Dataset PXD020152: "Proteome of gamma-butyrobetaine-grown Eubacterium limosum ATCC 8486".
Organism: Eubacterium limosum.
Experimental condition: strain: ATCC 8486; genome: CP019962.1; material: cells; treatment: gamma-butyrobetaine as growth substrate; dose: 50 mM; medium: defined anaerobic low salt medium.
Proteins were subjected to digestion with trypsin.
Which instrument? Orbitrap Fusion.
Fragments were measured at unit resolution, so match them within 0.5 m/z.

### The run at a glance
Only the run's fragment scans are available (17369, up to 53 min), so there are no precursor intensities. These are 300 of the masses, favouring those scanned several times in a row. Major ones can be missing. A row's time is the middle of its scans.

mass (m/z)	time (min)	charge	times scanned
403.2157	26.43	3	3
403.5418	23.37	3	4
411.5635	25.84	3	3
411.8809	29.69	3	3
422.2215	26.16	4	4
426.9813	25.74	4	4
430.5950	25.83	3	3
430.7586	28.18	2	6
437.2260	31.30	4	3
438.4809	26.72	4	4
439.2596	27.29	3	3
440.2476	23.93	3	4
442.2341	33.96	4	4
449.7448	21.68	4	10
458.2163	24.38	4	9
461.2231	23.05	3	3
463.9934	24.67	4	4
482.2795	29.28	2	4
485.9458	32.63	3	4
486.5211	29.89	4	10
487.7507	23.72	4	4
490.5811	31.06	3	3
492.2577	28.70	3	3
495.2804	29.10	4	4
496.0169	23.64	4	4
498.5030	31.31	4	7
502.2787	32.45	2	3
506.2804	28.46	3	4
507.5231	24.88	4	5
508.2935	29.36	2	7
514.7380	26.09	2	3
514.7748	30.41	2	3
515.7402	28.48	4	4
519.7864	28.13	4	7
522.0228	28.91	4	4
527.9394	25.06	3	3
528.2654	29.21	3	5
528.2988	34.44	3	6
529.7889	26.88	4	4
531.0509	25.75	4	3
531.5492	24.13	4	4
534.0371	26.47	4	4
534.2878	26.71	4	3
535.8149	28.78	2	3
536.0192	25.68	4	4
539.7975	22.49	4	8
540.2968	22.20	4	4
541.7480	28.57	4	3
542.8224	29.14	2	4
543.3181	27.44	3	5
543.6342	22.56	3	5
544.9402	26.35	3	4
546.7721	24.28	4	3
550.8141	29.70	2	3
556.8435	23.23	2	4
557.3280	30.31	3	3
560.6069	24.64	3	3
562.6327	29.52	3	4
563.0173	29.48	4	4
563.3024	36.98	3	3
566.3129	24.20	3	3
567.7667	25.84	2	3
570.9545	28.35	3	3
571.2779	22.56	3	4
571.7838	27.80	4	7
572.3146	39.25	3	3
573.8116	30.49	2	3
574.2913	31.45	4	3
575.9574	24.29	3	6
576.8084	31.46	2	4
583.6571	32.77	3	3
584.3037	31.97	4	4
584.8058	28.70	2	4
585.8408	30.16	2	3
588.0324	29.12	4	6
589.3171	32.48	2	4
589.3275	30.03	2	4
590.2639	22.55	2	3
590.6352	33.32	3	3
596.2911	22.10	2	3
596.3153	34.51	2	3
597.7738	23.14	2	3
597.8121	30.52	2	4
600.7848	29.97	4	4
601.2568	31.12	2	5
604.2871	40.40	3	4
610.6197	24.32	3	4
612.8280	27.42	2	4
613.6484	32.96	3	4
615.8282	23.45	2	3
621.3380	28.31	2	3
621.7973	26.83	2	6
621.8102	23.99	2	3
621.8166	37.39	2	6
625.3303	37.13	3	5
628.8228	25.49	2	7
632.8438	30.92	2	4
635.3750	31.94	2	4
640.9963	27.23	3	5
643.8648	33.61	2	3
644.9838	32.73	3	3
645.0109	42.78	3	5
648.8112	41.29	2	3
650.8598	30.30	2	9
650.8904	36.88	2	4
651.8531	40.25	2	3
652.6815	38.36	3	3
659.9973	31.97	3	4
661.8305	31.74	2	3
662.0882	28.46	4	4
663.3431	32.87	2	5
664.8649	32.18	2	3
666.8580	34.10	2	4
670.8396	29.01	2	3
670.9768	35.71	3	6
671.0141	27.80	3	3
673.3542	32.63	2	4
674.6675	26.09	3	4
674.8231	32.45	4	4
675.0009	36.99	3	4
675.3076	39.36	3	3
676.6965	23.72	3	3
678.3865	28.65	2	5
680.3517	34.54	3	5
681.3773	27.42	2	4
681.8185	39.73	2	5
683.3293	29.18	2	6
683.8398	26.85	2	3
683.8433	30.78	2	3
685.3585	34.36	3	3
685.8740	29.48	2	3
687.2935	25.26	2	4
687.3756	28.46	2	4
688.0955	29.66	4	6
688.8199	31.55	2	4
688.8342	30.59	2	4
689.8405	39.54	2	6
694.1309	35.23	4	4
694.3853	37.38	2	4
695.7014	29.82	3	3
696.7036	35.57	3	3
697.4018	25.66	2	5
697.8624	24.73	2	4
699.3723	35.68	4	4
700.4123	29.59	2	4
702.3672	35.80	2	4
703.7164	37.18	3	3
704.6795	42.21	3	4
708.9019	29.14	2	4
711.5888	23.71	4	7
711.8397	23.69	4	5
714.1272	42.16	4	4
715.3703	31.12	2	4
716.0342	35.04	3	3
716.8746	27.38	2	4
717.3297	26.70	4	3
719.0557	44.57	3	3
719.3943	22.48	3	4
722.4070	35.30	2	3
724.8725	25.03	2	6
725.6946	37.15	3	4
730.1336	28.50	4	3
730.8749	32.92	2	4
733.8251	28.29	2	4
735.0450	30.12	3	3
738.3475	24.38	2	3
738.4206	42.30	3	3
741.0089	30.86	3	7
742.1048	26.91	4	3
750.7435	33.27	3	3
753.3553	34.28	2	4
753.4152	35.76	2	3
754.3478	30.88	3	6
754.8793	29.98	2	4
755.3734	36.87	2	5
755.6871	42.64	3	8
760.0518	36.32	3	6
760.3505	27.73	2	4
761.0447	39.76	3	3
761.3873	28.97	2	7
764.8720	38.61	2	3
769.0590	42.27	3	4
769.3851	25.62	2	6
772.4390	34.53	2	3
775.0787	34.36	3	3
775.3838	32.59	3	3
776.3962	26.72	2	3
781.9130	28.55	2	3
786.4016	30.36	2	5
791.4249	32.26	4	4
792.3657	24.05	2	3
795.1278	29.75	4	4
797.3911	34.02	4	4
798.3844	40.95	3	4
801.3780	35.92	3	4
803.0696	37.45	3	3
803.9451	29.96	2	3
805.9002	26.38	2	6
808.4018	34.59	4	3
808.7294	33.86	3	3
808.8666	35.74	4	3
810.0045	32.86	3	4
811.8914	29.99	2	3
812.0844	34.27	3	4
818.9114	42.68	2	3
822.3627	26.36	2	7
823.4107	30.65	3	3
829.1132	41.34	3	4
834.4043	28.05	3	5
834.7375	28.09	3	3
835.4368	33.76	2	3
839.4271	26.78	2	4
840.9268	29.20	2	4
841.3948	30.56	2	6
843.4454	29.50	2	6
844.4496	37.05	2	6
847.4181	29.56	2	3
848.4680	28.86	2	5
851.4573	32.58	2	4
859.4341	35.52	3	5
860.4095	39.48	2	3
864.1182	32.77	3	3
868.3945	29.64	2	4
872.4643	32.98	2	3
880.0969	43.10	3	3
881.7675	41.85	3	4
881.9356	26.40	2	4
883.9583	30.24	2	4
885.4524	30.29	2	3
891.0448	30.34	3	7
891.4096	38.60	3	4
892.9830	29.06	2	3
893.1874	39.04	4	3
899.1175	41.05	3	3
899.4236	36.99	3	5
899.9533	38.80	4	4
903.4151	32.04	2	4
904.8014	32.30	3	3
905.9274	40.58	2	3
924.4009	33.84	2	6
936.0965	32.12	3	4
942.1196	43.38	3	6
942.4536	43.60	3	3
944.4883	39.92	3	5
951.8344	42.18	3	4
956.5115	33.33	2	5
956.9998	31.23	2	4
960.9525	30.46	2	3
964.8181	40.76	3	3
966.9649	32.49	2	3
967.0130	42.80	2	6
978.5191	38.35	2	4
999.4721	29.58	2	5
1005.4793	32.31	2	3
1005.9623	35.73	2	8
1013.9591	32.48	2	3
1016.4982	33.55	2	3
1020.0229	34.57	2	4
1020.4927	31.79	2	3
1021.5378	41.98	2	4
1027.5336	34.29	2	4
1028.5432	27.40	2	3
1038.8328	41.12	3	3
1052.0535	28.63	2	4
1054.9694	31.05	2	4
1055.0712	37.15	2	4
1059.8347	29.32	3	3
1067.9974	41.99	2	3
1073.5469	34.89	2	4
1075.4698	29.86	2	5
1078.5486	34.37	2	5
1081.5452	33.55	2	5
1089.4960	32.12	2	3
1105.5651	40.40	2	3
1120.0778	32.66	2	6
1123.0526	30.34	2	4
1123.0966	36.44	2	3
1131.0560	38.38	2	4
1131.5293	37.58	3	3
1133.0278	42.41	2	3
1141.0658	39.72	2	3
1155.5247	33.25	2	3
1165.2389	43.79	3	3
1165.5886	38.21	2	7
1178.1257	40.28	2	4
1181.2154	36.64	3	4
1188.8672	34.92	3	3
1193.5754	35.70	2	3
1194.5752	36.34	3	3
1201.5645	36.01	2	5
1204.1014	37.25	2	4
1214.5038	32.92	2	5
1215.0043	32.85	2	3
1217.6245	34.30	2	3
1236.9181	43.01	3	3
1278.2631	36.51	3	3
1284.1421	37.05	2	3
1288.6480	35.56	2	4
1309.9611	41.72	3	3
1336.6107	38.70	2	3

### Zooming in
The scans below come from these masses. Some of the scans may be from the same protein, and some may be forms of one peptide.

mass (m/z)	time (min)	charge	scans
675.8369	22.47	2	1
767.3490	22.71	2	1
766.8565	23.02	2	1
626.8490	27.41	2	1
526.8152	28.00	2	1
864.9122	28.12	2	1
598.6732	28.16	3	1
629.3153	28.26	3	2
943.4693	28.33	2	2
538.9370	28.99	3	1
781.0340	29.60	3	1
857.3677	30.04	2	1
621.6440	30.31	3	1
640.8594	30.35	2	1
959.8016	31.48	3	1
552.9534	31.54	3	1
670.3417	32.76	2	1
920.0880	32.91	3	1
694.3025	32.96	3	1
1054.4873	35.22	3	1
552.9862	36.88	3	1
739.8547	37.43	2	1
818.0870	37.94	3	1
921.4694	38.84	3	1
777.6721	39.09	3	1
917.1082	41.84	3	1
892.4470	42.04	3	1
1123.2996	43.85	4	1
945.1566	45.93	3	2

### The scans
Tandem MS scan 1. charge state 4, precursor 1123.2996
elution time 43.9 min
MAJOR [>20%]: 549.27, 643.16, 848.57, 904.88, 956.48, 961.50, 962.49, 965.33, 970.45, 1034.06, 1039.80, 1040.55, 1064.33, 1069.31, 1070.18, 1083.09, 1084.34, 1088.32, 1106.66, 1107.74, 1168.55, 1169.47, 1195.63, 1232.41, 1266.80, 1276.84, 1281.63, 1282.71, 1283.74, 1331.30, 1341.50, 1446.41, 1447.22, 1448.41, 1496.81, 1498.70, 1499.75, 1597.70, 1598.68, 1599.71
Explained peaks: none made
Match: no peptide assigned

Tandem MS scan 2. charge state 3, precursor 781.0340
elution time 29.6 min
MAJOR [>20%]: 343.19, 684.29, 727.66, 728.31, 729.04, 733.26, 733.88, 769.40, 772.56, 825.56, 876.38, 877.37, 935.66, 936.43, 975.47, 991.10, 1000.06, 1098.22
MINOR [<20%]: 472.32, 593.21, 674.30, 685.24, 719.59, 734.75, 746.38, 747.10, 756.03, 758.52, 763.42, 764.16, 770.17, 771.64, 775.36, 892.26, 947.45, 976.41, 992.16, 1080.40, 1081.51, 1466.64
Explained peaks: y3 +PVK at 343.19; y4 +E at 472.32; y6 +DS at 674.30; y7 +T at 775.36; y8 +T at 876.38; y9 +V at 975.47; b5 at 593.21; b10 at 1080.40; b13++ +TNA at 684.29; b14++ +V at 733.26; b17++ +TTD at 892.26; b18++ +S at 935.66; b19++ +E at 1000.06; b21++ +PV at 1098.22; b16-H2O++ at 825.56; b19-H2O++ at 991.10; y8 13C at 877.37; y9 13C at 976.41; b10 13C at 1081.51
Match: C(cam)VGYISEDGVTNAVTTDSEPVK [0.90]
Protein: Phage tail protein (B2M23_11365, A0AAC9QY15)

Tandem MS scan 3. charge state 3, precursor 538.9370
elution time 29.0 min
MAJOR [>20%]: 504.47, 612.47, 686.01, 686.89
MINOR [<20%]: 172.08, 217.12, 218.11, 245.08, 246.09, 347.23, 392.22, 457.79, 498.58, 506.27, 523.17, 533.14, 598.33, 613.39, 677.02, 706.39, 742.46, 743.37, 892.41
Explained peaks: y6 at 598.33; y12++ at 612.47; y13++ +F at 686.01; y13+++ at 457.79; y14++ +I at 742.46; b2 +MI at 245.08; b3 +F at 392.22; y13-H2O++ at 677.02; a2 at 217.12
Match: MIFPDGENLTGHVGK [0.90]
Protein: ABC transporter (B2M23_12510, A0AAC9QV92)

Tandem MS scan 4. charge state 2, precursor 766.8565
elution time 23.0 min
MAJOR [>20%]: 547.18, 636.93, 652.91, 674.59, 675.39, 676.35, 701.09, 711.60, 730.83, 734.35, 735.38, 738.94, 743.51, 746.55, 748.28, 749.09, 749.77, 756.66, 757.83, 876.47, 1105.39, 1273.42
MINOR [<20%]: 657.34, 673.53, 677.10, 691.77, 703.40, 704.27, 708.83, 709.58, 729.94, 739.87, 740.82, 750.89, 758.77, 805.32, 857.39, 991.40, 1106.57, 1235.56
Explained peaks: y5 at 547.18; y7 +EE at 805.32; y8 +A at 876.47; y9 +D at 991.40; y10 +N at 1105.39; y12++ +NE at 674.59; b6 at 657.34; b8 +AE at 857.39; b12 at 1273.42; p-H2O++ at 757.83; y10 13C at 1106.57
Match: ALNENDAEEGTEIK [0.99]
Protein: Selenium metabolism hydrolase (B2M23_18850, A0AAC9W522)

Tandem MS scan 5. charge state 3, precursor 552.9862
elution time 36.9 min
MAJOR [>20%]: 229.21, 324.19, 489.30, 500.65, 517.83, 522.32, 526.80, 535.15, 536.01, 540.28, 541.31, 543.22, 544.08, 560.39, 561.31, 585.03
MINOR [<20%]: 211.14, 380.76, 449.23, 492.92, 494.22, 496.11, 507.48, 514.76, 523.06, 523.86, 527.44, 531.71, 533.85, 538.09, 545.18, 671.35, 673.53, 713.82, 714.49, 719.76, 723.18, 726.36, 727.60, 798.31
Explained peaks: y5 at 489.30; y6 +A at 560.39; y7 +L at 673.53; y8++ +S at 380.76; y14++ at 723.18; b7 at 798.31; b8++ +V at 449.23; b9++ +S at 492.92; b11++ +LA at 585.03; b14++ +TAL at 727.60
Match: VLLVEDEVSLATALGK [0.90]
Protein: Stage 0 sporulation protein A homolog (B2M23_12395, A0AAC9QVC9)

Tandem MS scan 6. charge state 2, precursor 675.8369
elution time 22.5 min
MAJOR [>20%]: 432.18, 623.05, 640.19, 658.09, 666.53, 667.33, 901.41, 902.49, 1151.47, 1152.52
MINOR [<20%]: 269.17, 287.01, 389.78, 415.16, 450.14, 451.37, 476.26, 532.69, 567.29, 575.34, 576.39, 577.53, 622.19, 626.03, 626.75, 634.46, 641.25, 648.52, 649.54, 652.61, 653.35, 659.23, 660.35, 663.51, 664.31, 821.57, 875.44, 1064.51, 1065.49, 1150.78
Explained peaks: y5 at 476.26; y9 at 901.41; y10 +Y at 1064.51; y10++ at 532.69; y11 +S at 1151.47; y11++ at 576.39; y12++ +Q at 640.19; b3 +AQS at 287.01; b4 +Y at 450.14; b6 +PS at 634.46; b8 +QL at 875.44; y11-H2O++ at 567.29; b3-H2O at 269.17; b4-H2O at 432.18; p-H2O++ at 666.53; y9 13C at 902.49; y10 13C at 1065.49; y11 13C at 1152.52
Match: AQSYPSQLSGGQK [0.99]
Protein: ABC transporter (B2M23_12510, A0AAC9QV92)

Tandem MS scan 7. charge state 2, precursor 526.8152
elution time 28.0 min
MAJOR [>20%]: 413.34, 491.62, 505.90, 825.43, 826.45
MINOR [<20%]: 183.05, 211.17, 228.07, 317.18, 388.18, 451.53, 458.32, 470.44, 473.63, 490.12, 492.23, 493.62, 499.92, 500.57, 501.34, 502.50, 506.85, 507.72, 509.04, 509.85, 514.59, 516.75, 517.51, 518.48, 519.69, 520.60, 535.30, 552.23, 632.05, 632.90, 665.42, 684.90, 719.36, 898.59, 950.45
Explained peaks: y3 +AAR at 317.18; y4 +A at 388.18; y5 +L at 501.34; y8 +PNI at 825.43; y8++ at 413.34; y9++ +N at 470.44; b2 +IN at 228.07; b5 +PNI at 552.23; b6 +L at 665.42; b2-NH3 at 211.17; b7-NH3 at 719.36; y8 13C at 826.45
Match: INPNILAAAR [0.99]
Protein: Histidinol dehydrogenase (hisD, A0AAC9QSJ8)

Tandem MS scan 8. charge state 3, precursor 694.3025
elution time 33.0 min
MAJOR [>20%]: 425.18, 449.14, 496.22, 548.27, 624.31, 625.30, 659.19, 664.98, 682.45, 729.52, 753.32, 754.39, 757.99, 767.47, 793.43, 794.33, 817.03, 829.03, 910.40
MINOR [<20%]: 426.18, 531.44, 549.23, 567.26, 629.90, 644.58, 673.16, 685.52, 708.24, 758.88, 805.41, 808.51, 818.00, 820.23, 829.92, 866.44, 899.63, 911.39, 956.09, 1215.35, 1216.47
Explained peaks: y3 +YSR at 425.18; y4 +A at 496.22; y5 +A at 567.26; y6 +G at 624.31; y7 +E at 753.32; y8 +L at 866.44; y11++ +YDN at 629.90; y13++ +C(cam)D at 767.47; y14++ +V at 817.03; b4 at 449.14; b6 +VC(cam) at 708.24; b10 at 1215.35; b11++ +L at 664.98; b12++ +E at 729.52; b13++ +G at 757.99; b14++ +A at 793.43; b15++ +A at 829.03; b16++ +Y at 910.40; b5 or y10++ at 548.27; y3 13C at 426.18; y6 13C at 625.30; y7 13C at 754.39; b10 13C at 1216.47
Match: DSFVVC(cam)DYDNLEGAAYSR [0.99]
Protein: Ppx/GppA phosphatase family protein (PTZ04_21125, A0ABT5UUX9)

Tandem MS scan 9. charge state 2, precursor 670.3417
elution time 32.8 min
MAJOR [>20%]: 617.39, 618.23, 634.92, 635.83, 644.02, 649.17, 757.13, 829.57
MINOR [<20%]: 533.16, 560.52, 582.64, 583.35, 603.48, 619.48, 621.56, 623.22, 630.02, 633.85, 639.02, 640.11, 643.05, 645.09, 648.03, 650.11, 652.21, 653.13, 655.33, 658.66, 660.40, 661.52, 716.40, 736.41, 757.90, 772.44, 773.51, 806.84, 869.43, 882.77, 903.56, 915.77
Explained peaks: none made
Match: no confident match

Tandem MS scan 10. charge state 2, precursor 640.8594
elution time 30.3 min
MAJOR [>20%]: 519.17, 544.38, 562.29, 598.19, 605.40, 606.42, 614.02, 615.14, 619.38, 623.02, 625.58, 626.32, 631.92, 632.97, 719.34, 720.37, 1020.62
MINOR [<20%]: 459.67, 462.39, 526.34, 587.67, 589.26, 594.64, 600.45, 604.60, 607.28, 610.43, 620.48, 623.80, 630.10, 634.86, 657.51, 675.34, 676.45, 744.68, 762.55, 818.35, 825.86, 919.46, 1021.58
Explained peaks: y5 at 519.17; y6 +S at 606.42; y7 +L at 719.34; y8 +V at 818.35; y9 +T at 919.46; y10 +T at 1020.62; b5 at 562.29; b6 +L at 675.34; b7 +S at 762.55; y6-NH3 at 589.26; p-H2O++ at 631.92; y6 13C at 607.28; b6 13C at 676.45; y7 13C at 720.37; y10 13C at 1021.58
Match: FLTTVLSGDTVK [0.99]
Protein: protein adenylyltransferase (B2M23_16575, A0AAC9W4L1)

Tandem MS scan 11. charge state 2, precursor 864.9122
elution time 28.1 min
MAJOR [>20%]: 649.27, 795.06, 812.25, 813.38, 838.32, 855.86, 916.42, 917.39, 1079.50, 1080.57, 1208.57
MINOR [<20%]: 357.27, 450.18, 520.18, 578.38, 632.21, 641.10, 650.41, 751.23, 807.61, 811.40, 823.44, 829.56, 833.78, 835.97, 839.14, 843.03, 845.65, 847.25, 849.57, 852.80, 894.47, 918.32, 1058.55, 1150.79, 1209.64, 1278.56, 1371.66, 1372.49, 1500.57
Explained peaks: y4 at 450.18; y5 +Q at 578.38; y8 +PQI at 916.42; y9 +Y at 1079.50; y10 +E at 1208.57; y11 +Y at 1371.66; y12 +E at 1500.57; y12++ at 751.23; y13++ +L at 807.61; b3 +NLE at 357.27; b4 +Y at 520.18; b5 +E at 649.27; b6 +Y at 812.25; b10 at 1278.56; b5-NH3 at 632.21; b5 13C at 650.41; y8 13C at 917.39; y9 13C at 1080.57; y10 13C at 1209.64
Match: NLEYEYPQIQESSK selected as M+1 [0.99]
Protein: Lipoprotein (B2M23_08555, A0AAC9QTV5)

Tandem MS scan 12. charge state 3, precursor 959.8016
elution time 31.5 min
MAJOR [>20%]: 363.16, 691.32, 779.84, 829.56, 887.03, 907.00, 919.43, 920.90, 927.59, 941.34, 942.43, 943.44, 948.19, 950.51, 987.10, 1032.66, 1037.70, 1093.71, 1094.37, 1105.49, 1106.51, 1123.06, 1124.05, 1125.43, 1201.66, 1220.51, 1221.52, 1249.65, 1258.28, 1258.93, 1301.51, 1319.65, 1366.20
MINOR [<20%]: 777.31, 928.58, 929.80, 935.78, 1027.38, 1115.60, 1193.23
Explained peaks: y3 +SEK at 363.16; y6 +SQI at 691.32; y8 +DI at 919.43; y10 +GE at 1105.49; y11 +D at 1220.51; y12 +V at 1319.65; y19++ at 987.10; y21++ +EK at 1115.60; b6 at 777.31; b14++ at 779.84; b15++ +V at 829.56; b16++ +D at 887.03; b19++ +GED at 1037.70; b20++ +I at 1094.37; b22++ +SQ at 1201.66; b23++ +I at 1258.28; b25++ +SE at 1366.20; b24++ or y12-H2O at 1301.51; y10 13C at 1106.51; y11 13C at 1221.52
Match: C(cam)M(ox)NLLEKPTEGGVLVDGEDISQISEK [0.99]
Protein: ABC transporter (B2M23_12510, A0AAC9QV92)

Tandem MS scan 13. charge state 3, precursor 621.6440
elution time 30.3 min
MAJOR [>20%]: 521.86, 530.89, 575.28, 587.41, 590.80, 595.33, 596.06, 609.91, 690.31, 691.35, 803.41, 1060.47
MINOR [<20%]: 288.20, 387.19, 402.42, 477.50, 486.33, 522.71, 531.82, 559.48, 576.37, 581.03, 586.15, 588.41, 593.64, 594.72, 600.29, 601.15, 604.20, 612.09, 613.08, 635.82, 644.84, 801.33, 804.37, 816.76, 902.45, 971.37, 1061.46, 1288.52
Explained peaks: y5 at 575.28; y5++ at 288.20; y6 +D at 690.31; y7 +L at 803.41; y7++ at 402.42; b5 at 601.15; b7 +EA at 801.33; b8 +T at 902.45; b10 +SA at 1060.47; b10++ at 530.89; b11++ +L at 587.41; b12 +D at 1288.52; b12++ at 644.84; y15-H2O++ at 816.76; b9-H2O at 971.37; b10-H2O++ at 521.86; b12-H2O++ at 635.82; b4 or b9-H2O++ at 486.33; y5 13C at 576.37; y6 13C at 691.35; y7 13C at 804.37; b10 13C at 1061.46
Match: VLLC(cam)DEATSALDPTTTR [0.90]
Protein: ABC transporter (B2M23_12510, A0AAC9QV92)

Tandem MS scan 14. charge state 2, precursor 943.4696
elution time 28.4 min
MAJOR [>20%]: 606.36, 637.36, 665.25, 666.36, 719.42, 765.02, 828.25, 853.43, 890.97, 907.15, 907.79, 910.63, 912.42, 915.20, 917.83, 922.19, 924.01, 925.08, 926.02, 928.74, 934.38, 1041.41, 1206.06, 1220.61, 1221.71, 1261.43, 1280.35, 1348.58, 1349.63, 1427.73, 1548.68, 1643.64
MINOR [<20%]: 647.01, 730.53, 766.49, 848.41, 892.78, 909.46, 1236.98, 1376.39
Explained peaks: y5 at 606.36; y6 +I at 719.42; y7 +E at 848.41; y11 at 1220.61; y12 +Q at 1348.58; y14 +AE at 1548.68; b6 at 666.36; b9 +GSV at 909.46; b13 at 1427.73; b14++ +T at 765.02; y13-H2O++ at 730.53; p-H2O++ at 934.38; y11 13C at 1221.71; y12 13C at 1349.63
Match: SHIAEQGSVEEIFTNPK [0.99]
Protein: ABC transporter (B2M23_12510, A0AAC9QV92)

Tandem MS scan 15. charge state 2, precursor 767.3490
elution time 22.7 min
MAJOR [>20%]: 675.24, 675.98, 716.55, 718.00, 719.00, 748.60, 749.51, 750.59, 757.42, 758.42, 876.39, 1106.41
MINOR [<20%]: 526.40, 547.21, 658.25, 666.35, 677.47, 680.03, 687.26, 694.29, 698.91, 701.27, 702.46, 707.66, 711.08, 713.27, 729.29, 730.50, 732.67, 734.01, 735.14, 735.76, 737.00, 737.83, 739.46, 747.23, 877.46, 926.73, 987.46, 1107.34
Explained peaks: y5 at 547.21; y8 +AEE at 876.39; y10 +N(deam)D at 1106.41; y12++ +NE at 675.24; b6 at 658.25; b7 +A at 729.29; b9 +EE at 987.46; p-H2O++ at 758.42; y8 13C at 877.46; y10 13C at 1107.34
Match: ALNEN(deam)DAEEGTEIK [0.70] / ALN(deam)ENDAEEGTEIK [0.05]
Protein: Selenium metabolism hydrolase (B2M23_18850, A0AAC9W522), if the peptide is right

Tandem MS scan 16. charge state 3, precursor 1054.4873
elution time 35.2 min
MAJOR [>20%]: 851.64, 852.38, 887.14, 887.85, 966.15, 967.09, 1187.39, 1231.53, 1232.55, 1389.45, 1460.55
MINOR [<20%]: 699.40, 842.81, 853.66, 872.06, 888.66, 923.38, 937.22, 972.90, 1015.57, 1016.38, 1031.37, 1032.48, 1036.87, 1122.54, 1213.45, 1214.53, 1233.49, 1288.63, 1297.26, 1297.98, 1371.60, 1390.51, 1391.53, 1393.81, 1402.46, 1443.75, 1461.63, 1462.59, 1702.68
Explained peaks: y13 at 1402.46; y16++ +PDS at 851.64; y17++ +A at 887.14; y22++ at 1122.54; y23++ +E at 1187.39; y25++ +GY at 1297.26; b9 at 1031.37; b11 +TV at 1231.53; b13 +SA at 1389.45; b14 +A at 1460.55; b26++ at 1393.81; b11-NH3 at 1214.53; b13-H2O at 1371.60; b14-NH3 at 1443.75; y16-NH3++ or y16-H2O++ at 842.81; y19++ or b19++ at 966.15; y20++ or y9 at 1015.57; b9 13C at 1032.48; b11 13C at 1232.55; b13 13C at 1390.51; b14 13C at 1461.63
Match: DNEPIGYEITVSAAPDSDGNTAYEYIASAK [0.90]
Protein: Phage tail protein (B2M23_11365, A0AAC9QY15)

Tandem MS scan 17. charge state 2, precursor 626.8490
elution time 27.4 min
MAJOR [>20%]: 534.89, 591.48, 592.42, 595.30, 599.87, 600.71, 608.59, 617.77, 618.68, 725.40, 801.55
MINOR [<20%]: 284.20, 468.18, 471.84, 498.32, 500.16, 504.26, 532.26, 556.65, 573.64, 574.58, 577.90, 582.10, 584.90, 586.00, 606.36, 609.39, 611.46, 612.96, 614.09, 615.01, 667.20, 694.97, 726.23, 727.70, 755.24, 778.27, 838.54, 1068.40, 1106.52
Explained peaks: y2 +HK at 284.20; y4 +TI at 498.32; y5 +I at 611.46; y6 +N at 725.40; y7 +I at 838.54; y9++ +DD at 534.89; y10++ +L at 591.48; b7 at 755.24; b10 +TIH at 1106.52; p-H2O++ at 617.77; y6 13C at 726.23
Match: ALDDINITIHK [0.99]
Protein: ABC transporter (B2M23_12510, A0AAC9QV92)

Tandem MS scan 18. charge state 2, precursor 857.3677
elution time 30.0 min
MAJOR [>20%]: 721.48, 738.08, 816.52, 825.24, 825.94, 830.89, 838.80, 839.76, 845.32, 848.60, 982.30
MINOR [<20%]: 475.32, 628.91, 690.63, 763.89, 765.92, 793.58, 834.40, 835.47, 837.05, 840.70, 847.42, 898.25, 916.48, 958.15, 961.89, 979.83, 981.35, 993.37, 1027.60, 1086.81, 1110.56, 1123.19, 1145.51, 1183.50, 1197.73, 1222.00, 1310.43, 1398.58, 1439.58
Explained peaks: y4 at 475.32; y6 +DM at 721.48; y7 +I at 834.40; y8 +F at 981.35; y9 +E at 1110.56; y10 +S at 1197.73; y12 +NS at 1398.58; b9 at 993.37; b12 +DMA at 1310.43; b13 +E at 1439.58; p-H2O++ at 848.60
Match: DAENSSEFIDMAEQK [0.99]
Protein: Ppx/GppA phosphatase family protein (PTZ04_21125, A0ABT5UUX9)

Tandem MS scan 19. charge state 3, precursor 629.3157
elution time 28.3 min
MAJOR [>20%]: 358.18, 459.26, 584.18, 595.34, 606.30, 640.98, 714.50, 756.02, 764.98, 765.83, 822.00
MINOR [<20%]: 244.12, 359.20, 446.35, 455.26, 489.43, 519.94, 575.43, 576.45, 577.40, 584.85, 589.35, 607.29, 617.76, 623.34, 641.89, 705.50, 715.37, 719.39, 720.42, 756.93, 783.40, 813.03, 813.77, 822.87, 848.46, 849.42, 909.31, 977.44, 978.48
The same neutral mass as scan 14, at another charge and at about the same time. Shared peaks include scan 14's b9, b14++, y5, y6 and y7.
Explained peaks: y2 +PK at 244.12; y3 +N at 358.18; y4 +T at 459.26; y5 +F at 606.30; y6 +I at 719.39; y7 +E at 848.46; y8 +E at 977.44; y8++ at 489.43; b9 at 909.31; b9++ at 455.26; b10++ +E at 519.94; b11++ +E at 584.18; b12++ +I at 640.98; b13++ +F at 714.50; b14++ +T at 764.98; b15++ +N at 822.00; y5-NH3 at 589.35; b9-H2O++ at 446.35; b11-H2O++ at 575.43; b14-H2O++ at 756.02; b15-H2O++ at 813.03; p-H2O+++ at 623.34; y3 13C at 359.20; y5 13C at 607.29; y6 13C at 720.42; y7 13C at 849.42; y8 13C at 978.48
Match: SHIAEQGSVEEIFTNPK [0.90]
Protein: ABC transporter (B2M23_12510, A0AAC9QV92)

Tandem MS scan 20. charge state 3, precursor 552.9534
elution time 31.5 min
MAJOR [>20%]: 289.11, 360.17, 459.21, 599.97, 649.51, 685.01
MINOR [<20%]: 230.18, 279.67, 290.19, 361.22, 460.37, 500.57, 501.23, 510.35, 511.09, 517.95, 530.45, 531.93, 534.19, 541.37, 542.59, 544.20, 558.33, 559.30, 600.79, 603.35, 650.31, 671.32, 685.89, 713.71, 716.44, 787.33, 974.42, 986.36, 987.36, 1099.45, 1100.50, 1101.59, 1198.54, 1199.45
Explained peaks: y2 +NR at 289.11; y3 +A at 360.17; b12++ at 649.51; b13++ +A at 685.01; b8-H2O++ at 459.21; y3 13C at 361.22
Match: SAESYKRLYAAGANR [0.25]
Protein: Biotin synthase (bioB_2, A0A6N3AQ28), if the peptide is right

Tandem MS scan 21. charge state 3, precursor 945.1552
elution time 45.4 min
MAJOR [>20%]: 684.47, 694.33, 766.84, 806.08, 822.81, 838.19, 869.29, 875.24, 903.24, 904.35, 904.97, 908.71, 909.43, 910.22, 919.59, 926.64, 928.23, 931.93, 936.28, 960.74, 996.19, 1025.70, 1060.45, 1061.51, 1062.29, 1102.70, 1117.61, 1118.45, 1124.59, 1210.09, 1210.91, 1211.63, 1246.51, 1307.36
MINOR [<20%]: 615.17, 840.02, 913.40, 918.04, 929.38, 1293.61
Explained peaks: none made
Match: no confident match

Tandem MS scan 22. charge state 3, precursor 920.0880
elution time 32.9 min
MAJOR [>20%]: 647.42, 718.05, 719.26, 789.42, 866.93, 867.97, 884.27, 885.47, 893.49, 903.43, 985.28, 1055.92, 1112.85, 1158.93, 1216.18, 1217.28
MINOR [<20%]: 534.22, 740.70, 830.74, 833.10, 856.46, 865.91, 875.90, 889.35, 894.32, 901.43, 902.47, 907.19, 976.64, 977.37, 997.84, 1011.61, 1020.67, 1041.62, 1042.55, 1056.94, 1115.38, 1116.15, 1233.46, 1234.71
Explained peaks: y5 at 534.22; y6 +L at 647.42; y7 +A at 718.05; y8 +A at 789.42; y12 at 1233.46; y18++ at 977.37; y19++ +E at 1041.62; y20++ +F at 1115.38; y21++ +S at 1158.93; y22++ +D at 1216.18; b16++ at 985.28; b17++ +A at 1020.67; b18++ +A at 1055.92; b19++ +L at 1112.85; b17-H2O++ at 1011.61
Match: YYDSFEEYGELKESDLAALNESGK selected as M+1 [0.99]
Protein: Lipoprotein (B2M23_08555, A0AAC9QTV5)

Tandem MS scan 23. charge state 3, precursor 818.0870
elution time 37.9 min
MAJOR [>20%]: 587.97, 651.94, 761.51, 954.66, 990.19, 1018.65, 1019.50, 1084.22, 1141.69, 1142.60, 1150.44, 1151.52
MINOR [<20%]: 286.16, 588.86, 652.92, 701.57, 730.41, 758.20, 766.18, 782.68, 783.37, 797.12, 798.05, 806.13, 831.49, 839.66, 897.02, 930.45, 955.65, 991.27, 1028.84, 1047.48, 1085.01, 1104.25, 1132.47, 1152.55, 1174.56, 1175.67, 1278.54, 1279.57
Explained peaks: y6 at 730.41; y7 +T at 831.49; y8 +V at 930.45; y10 +PF at 1174.56; y10++ at 587.97; y11++ +K at 651.94; y12++ +V at 701.57; y13++ +L at 758.20; y14++ +Y at 839.66; y15++ +D at 897.02; y16++ +D at 954.66; y17++ +A at 990.19; y18++ +G at 1018.65; y19++ +M at 1084.22; y20++ +D at 1141.69; b3 +GLD at 286.16; b11 at 1150.44; b12 +K at 1278.54; b19++ at 1047.48; b20++ +L at 1104.25; b11 13C at 1151.52; y10 13C at 1175.67; b12 13C at 1279.57
Match: GLDMGADDYLVKPFVTEELLAR [0.99]
Protein: Stage 0 sporulation protein A homolog (B2M23_12395, A0AAC9QVC9)

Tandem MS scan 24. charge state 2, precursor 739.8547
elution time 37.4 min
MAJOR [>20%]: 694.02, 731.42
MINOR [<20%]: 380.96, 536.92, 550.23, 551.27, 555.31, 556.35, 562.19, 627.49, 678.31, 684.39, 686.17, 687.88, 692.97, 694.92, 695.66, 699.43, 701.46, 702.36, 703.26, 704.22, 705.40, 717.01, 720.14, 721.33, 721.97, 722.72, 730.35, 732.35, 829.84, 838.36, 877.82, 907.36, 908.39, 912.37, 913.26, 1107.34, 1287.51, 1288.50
Explained peaks: y5 at 550.23; y8 +EEV at 907.36; b7 at 701.46; b6-NH3 at 555.31; b7-NH3 at 684.39; b9-NH3 at 912.37; b12-NH3 at 1287.51; y5 13C at 551.27; b6-NH3 13C at 556.35; b9-NH3 13C at 913.26; b12-NH3 13C at 1288.50
Match: SNGLTVEEVPDYVG [0.90]
Protein: ABC transporter (B2M23_12510, A0AAC9QV92)

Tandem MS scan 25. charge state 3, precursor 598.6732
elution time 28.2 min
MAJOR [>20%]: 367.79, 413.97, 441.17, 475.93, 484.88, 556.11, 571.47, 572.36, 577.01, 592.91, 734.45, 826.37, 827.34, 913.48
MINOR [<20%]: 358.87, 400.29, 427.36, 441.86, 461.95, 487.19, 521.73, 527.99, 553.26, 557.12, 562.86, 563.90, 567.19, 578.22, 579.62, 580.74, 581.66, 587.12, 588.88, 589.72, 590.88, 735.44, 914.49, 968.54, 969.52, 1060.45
Explained peaks: y3 +PQR at 400.29; y4 +S at 487.19; y7 +PEI at 826.37; y7++ at 413.97; y8 +S at 913.48; y9 +F at 1060.45; b6 at 734.45; b6++ at 367.79; b7++ +F at 441.17; b8 +S at 968.54; b8++ at 484.88; y9-H2O++ at 521.73; b8-H2O++ at 475.93; b10-H2O++ at 588.88; p-H2O+++ at 592.91; b6 13C at 735.44; y7 13C at 827.34; y8 13C at 914.49; b8 13C at 969.52
Match: RLILTHFSPEISPQR [0.90]
Protein: MBL fold metallo-hydrolase (B2M23_08910, A0AAC9W344)

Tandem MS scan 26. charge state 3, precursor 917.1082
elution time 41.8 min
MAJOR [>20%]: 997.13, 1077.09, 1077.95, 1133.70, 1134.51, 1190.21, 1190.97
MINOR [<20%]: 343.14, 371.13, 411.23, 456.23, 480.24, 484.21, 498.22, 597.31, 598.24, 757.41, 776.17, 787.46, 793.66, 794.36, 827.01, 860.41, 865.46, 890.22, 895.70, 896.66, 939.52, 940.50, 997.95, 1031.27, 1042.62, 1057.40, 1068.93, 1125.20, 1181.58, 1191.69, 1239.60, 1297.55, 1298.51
Explained peaks: y15++ at 860.41; y17++ +SA at 939.52; y18++ +D at 997.13; y19++ +C(cam) at 1077.09; y20++ +L at 1133.70; y21++ +L at 1190.21; y22++ +V at 1239.60; y23++ +D at 1297.55; y23+++ at 865.46; b4 at 371.13; b5 +L at 484.21; b6 +L at 597.31; b7 +C(cam) at 757.41; b6 13C at 598.24
Match: GVDVLLC(cam)DSAFLDDVDSAIHLSMEK [0.90]
Protein: MBL fold metallo-hydrolase (B2M23_08910, A0AAC9W344)

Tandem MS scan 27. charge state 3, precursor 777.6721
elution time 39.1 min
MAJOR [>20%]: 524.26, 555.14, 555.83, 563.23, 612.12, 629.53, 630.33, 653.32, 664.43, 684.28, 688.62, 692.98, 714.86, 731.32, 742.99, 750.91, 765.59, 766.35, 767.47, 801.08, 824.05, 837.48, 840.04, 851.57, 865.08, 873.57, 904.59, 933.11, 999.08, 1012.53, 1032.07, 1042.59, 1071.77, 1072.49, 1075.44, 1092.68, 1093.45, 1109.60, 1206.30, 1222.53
Explained peaks: y4 at 524.26; y5 +E at 653.32; y6 +L at 766.35; y7 +A at 837.48; y9++ +C(cam)Q at 563.23; y11++ +AM at 664.43; y12++ +T at 714.86; y14++ +GD at 801.08; y15++ +T at 851.57; y16++ +Y at 933.11; y18++ +FM at 1071.77; b6 at 731.32; b10 at 1075.44; b15++ at 840.04; b16++ +E at 904.59; b18++ +EF at 1042.59; y6 13C at 767.47
Match: STFMYTGDTAMC(cam)QALEEFTK [0.99]
Protein: MBL fold metallo-hydrolase (B2M23_08910, A0AAC9W344)

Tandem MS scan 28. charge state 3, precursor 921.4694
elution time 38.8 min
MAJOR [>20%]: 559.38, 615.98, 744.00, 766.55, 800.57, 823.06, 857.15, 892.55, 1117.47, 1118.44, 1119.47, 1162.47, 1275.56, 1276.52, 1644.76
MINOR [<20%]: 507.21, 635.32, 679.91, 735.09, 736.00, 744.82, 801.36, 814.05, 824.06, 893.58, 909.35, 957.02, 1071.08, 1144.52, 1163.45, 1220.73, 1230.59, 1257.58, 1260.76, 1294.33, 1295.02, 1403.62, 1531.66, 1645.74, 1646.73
Explained peaks: none made
Match: none found

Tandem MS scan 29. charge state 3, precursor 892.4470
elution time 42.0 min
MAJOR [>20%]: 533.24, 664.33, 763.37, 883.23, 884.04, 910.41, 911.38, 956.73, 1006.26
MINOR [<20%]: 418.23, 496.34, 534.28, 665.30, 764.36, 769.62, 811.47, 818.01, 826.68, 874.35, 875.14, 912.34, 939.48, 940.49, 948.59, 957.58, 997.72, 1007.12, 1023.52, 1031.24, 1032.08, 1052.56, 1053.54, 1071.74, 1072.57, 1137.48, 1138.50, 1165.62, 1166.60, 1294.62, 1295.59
Explained peaks: y3 +QDR at 418.23; y4 +D at 533.24; y6 +VM at 763.37; y7 +F at 910.41; y8 +I at 1023.52; y9 +N at 1137.48; b5 at 496.34; b8 +PAF at 811.47; b9 +Q at 939.48; b10 +I at 1052.56; b11 +L at 1165.62; b12 +E at 1294.62; b14++ +NE at 769.62; b15++ +N at 826.68; b16++ +I at 883.23; b17++ +F at 956.73; b19++ +VM at 1071.74; b7 or y5 at 664.33; b18++ or y16++ at 1006.26; y4 13C at 534.28; y6 13C at 764.36; y7 13C at 911.38; b9 13C at 940.49; b10 13C at 1053.54; y9 13C at 1138.50; b11 13C at 1166.60; b12 13C at 1295.59
Match: IPGDLPAFQILENENIFVMDQDR selected as M+1 [0.90]
Protein: Homoserine O-acetyltransferase (metAA, A0AAC9QS66)

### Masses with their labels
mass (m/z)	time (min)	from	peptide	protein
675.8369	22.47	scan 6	AQSYPSQLSGGQK	ABC transporter (A0AAC9QV92)
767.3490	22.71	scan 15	ALNEN(deam)DAEEGTEIK (uncertain)	Selenium metabolism hydrolase (A0AAC9W522), if the peptide is right
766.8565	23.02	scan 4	ALNENDAEEGTEIK	Selenium metabolism hydrolase (A0AAC9W522)
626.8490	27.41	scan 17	ALDDINITIHK	ABC transporter (A0AAC9QV92)
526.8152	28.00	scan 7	INPNILAAAR	hisD
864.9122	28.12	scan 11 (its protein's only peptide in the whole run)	NLEYEYPQIQESSK selected as M+1	Lipoprotein (A0AAC9QTV5) (rests on one peptide)
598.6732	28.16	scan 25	RLILTHFSPEISPQR	MBL fold metallo-hydrolase (A0AAC9W344)
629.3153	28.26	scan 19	SHIAEQGSVEEIFTNPK	ABC transporter (A0AAC9QV92)
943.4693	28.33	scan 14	SHIAEQGSVEEIFTNPK	ABC transporter (A0AAC9QV92)
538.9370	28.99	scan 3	MIFPDGENLTGHVGK	ABC transporter (A0AAC9QV92)
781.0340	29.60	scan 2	C(cam)VGYISEDGVTNAVTTDSEPVK	Phage tail protein (A0AAC9QY15)
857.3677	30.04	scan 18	DAENSSEFIDMAEQK	Ppx/GppA phosphatase family protein (A0ABT5UUX9)
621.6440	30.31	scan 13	VLLC(cam)DEATSALDPTTTR	ABC transporter (A0AAC9QV92)
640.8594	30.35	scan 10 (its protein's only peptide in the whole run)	FLTTVLSGDTVK	protein adenylyltransferase (A0AAC9W4L1) (rests on one peptide)
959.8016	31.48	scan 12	C(cam)M(ox)NLLEKPTEGGVLVDGEDISQISEK	ABC transporter (A0AAC9QV92)
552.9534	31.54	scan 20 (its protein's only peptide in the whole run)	SAESYKRLYAAGANR (only a guess)	Biotin synthase (A0A6N3AQ28), if the peptide is right (rests on one peptide)
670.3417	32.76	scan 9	no label	-
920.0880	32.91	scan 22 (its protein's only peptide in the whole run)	YYDSFEEYGELKESDLAALNESGK selected as M+1	Lipoprotein (A0AAC9QTV5) (rests on one peptide)
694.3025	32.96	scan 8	DSFVVC(cam)DYDNLEGAAYSR	Ppx/GppA phosphatase family protein (A0ABT5UUX9)
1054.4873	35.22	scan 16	DNEPIGYEITVSAAPDSDGNTAYEYIASAK	Phage tail protein (A0AAC9QY15)
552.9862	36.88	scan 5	VLLVEDEVSLATALGK	Stage 0 sporulation protein A homolog (A0AAC9QVC9)
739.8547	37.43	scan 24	SNGLTVEEVPDYVG	ABC transporter (A0AAC9QV92)
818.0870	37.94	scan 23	GLDMGADDYLVKPFVTEELLAR	Stage 0 sporulation protein A homolog (A0AAC9QVC9)
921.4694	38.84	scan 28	no label	-
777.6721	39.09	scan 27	STFMYTGDTAMC(cam)QALEEFTK	MBL fold metallo-hydrolase (A0AAC9W344)
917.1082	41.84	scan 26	GVDVLLC(cam)DSAFLDDVDSAIHLSMEK	MBL fold metallo-hydrolase (A0AAC9W344)
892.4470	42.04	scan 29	IPGDLPAFQILENENIFVMDQDR selected as M+1	metAA
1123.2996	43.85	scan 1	no label	-
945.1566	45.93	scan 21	no label	-

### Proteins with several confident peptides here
- Scans 2 and 16: 2 peptides of Phage tail protein (B2M23_11365, A0AAC9QY15). These scans cover residues 42-63 and 156-185 of its 185 residues.
- Scans 3, 6, 12, 13, 14, 17, 19 and 24: 7 peptides of ABC transporter (B2M23_12510, A0AAC9QV92). These scans cover residues 31-41, 61-86, 145-157, 172-188, 228-244, 251-265 and 331-344 of its 344 residues.
- Scans 5 and 23: 2 peptides of Stage 0 sporulation protein A homolog (B2M23_12395, A0AAC9QVC9). These scans cover residues 3-18 and 90-111 of its 228 residues.
- Scans 8 and 18: 2 peptides of Ppx/GppA phosphatase family protein (PTZ04_21125, A0ABT5UUX9). These scans cover residues 96-110 and 294-311 of its 317 residues.
- Scans 11 and 22: 2 peptides of Lipoprotein (B2M23_08555, A0AAC9QTV5). These scans cover residues 86-99 and 116-139 of its 167 residues.
- Scans 25, 26 and 27: 3 peptides of MBL fold metallo-hydrolase (B2M23_08910, A0AAC9W344). These scans cover residues 142-186 and 198-212 of its 236 residues.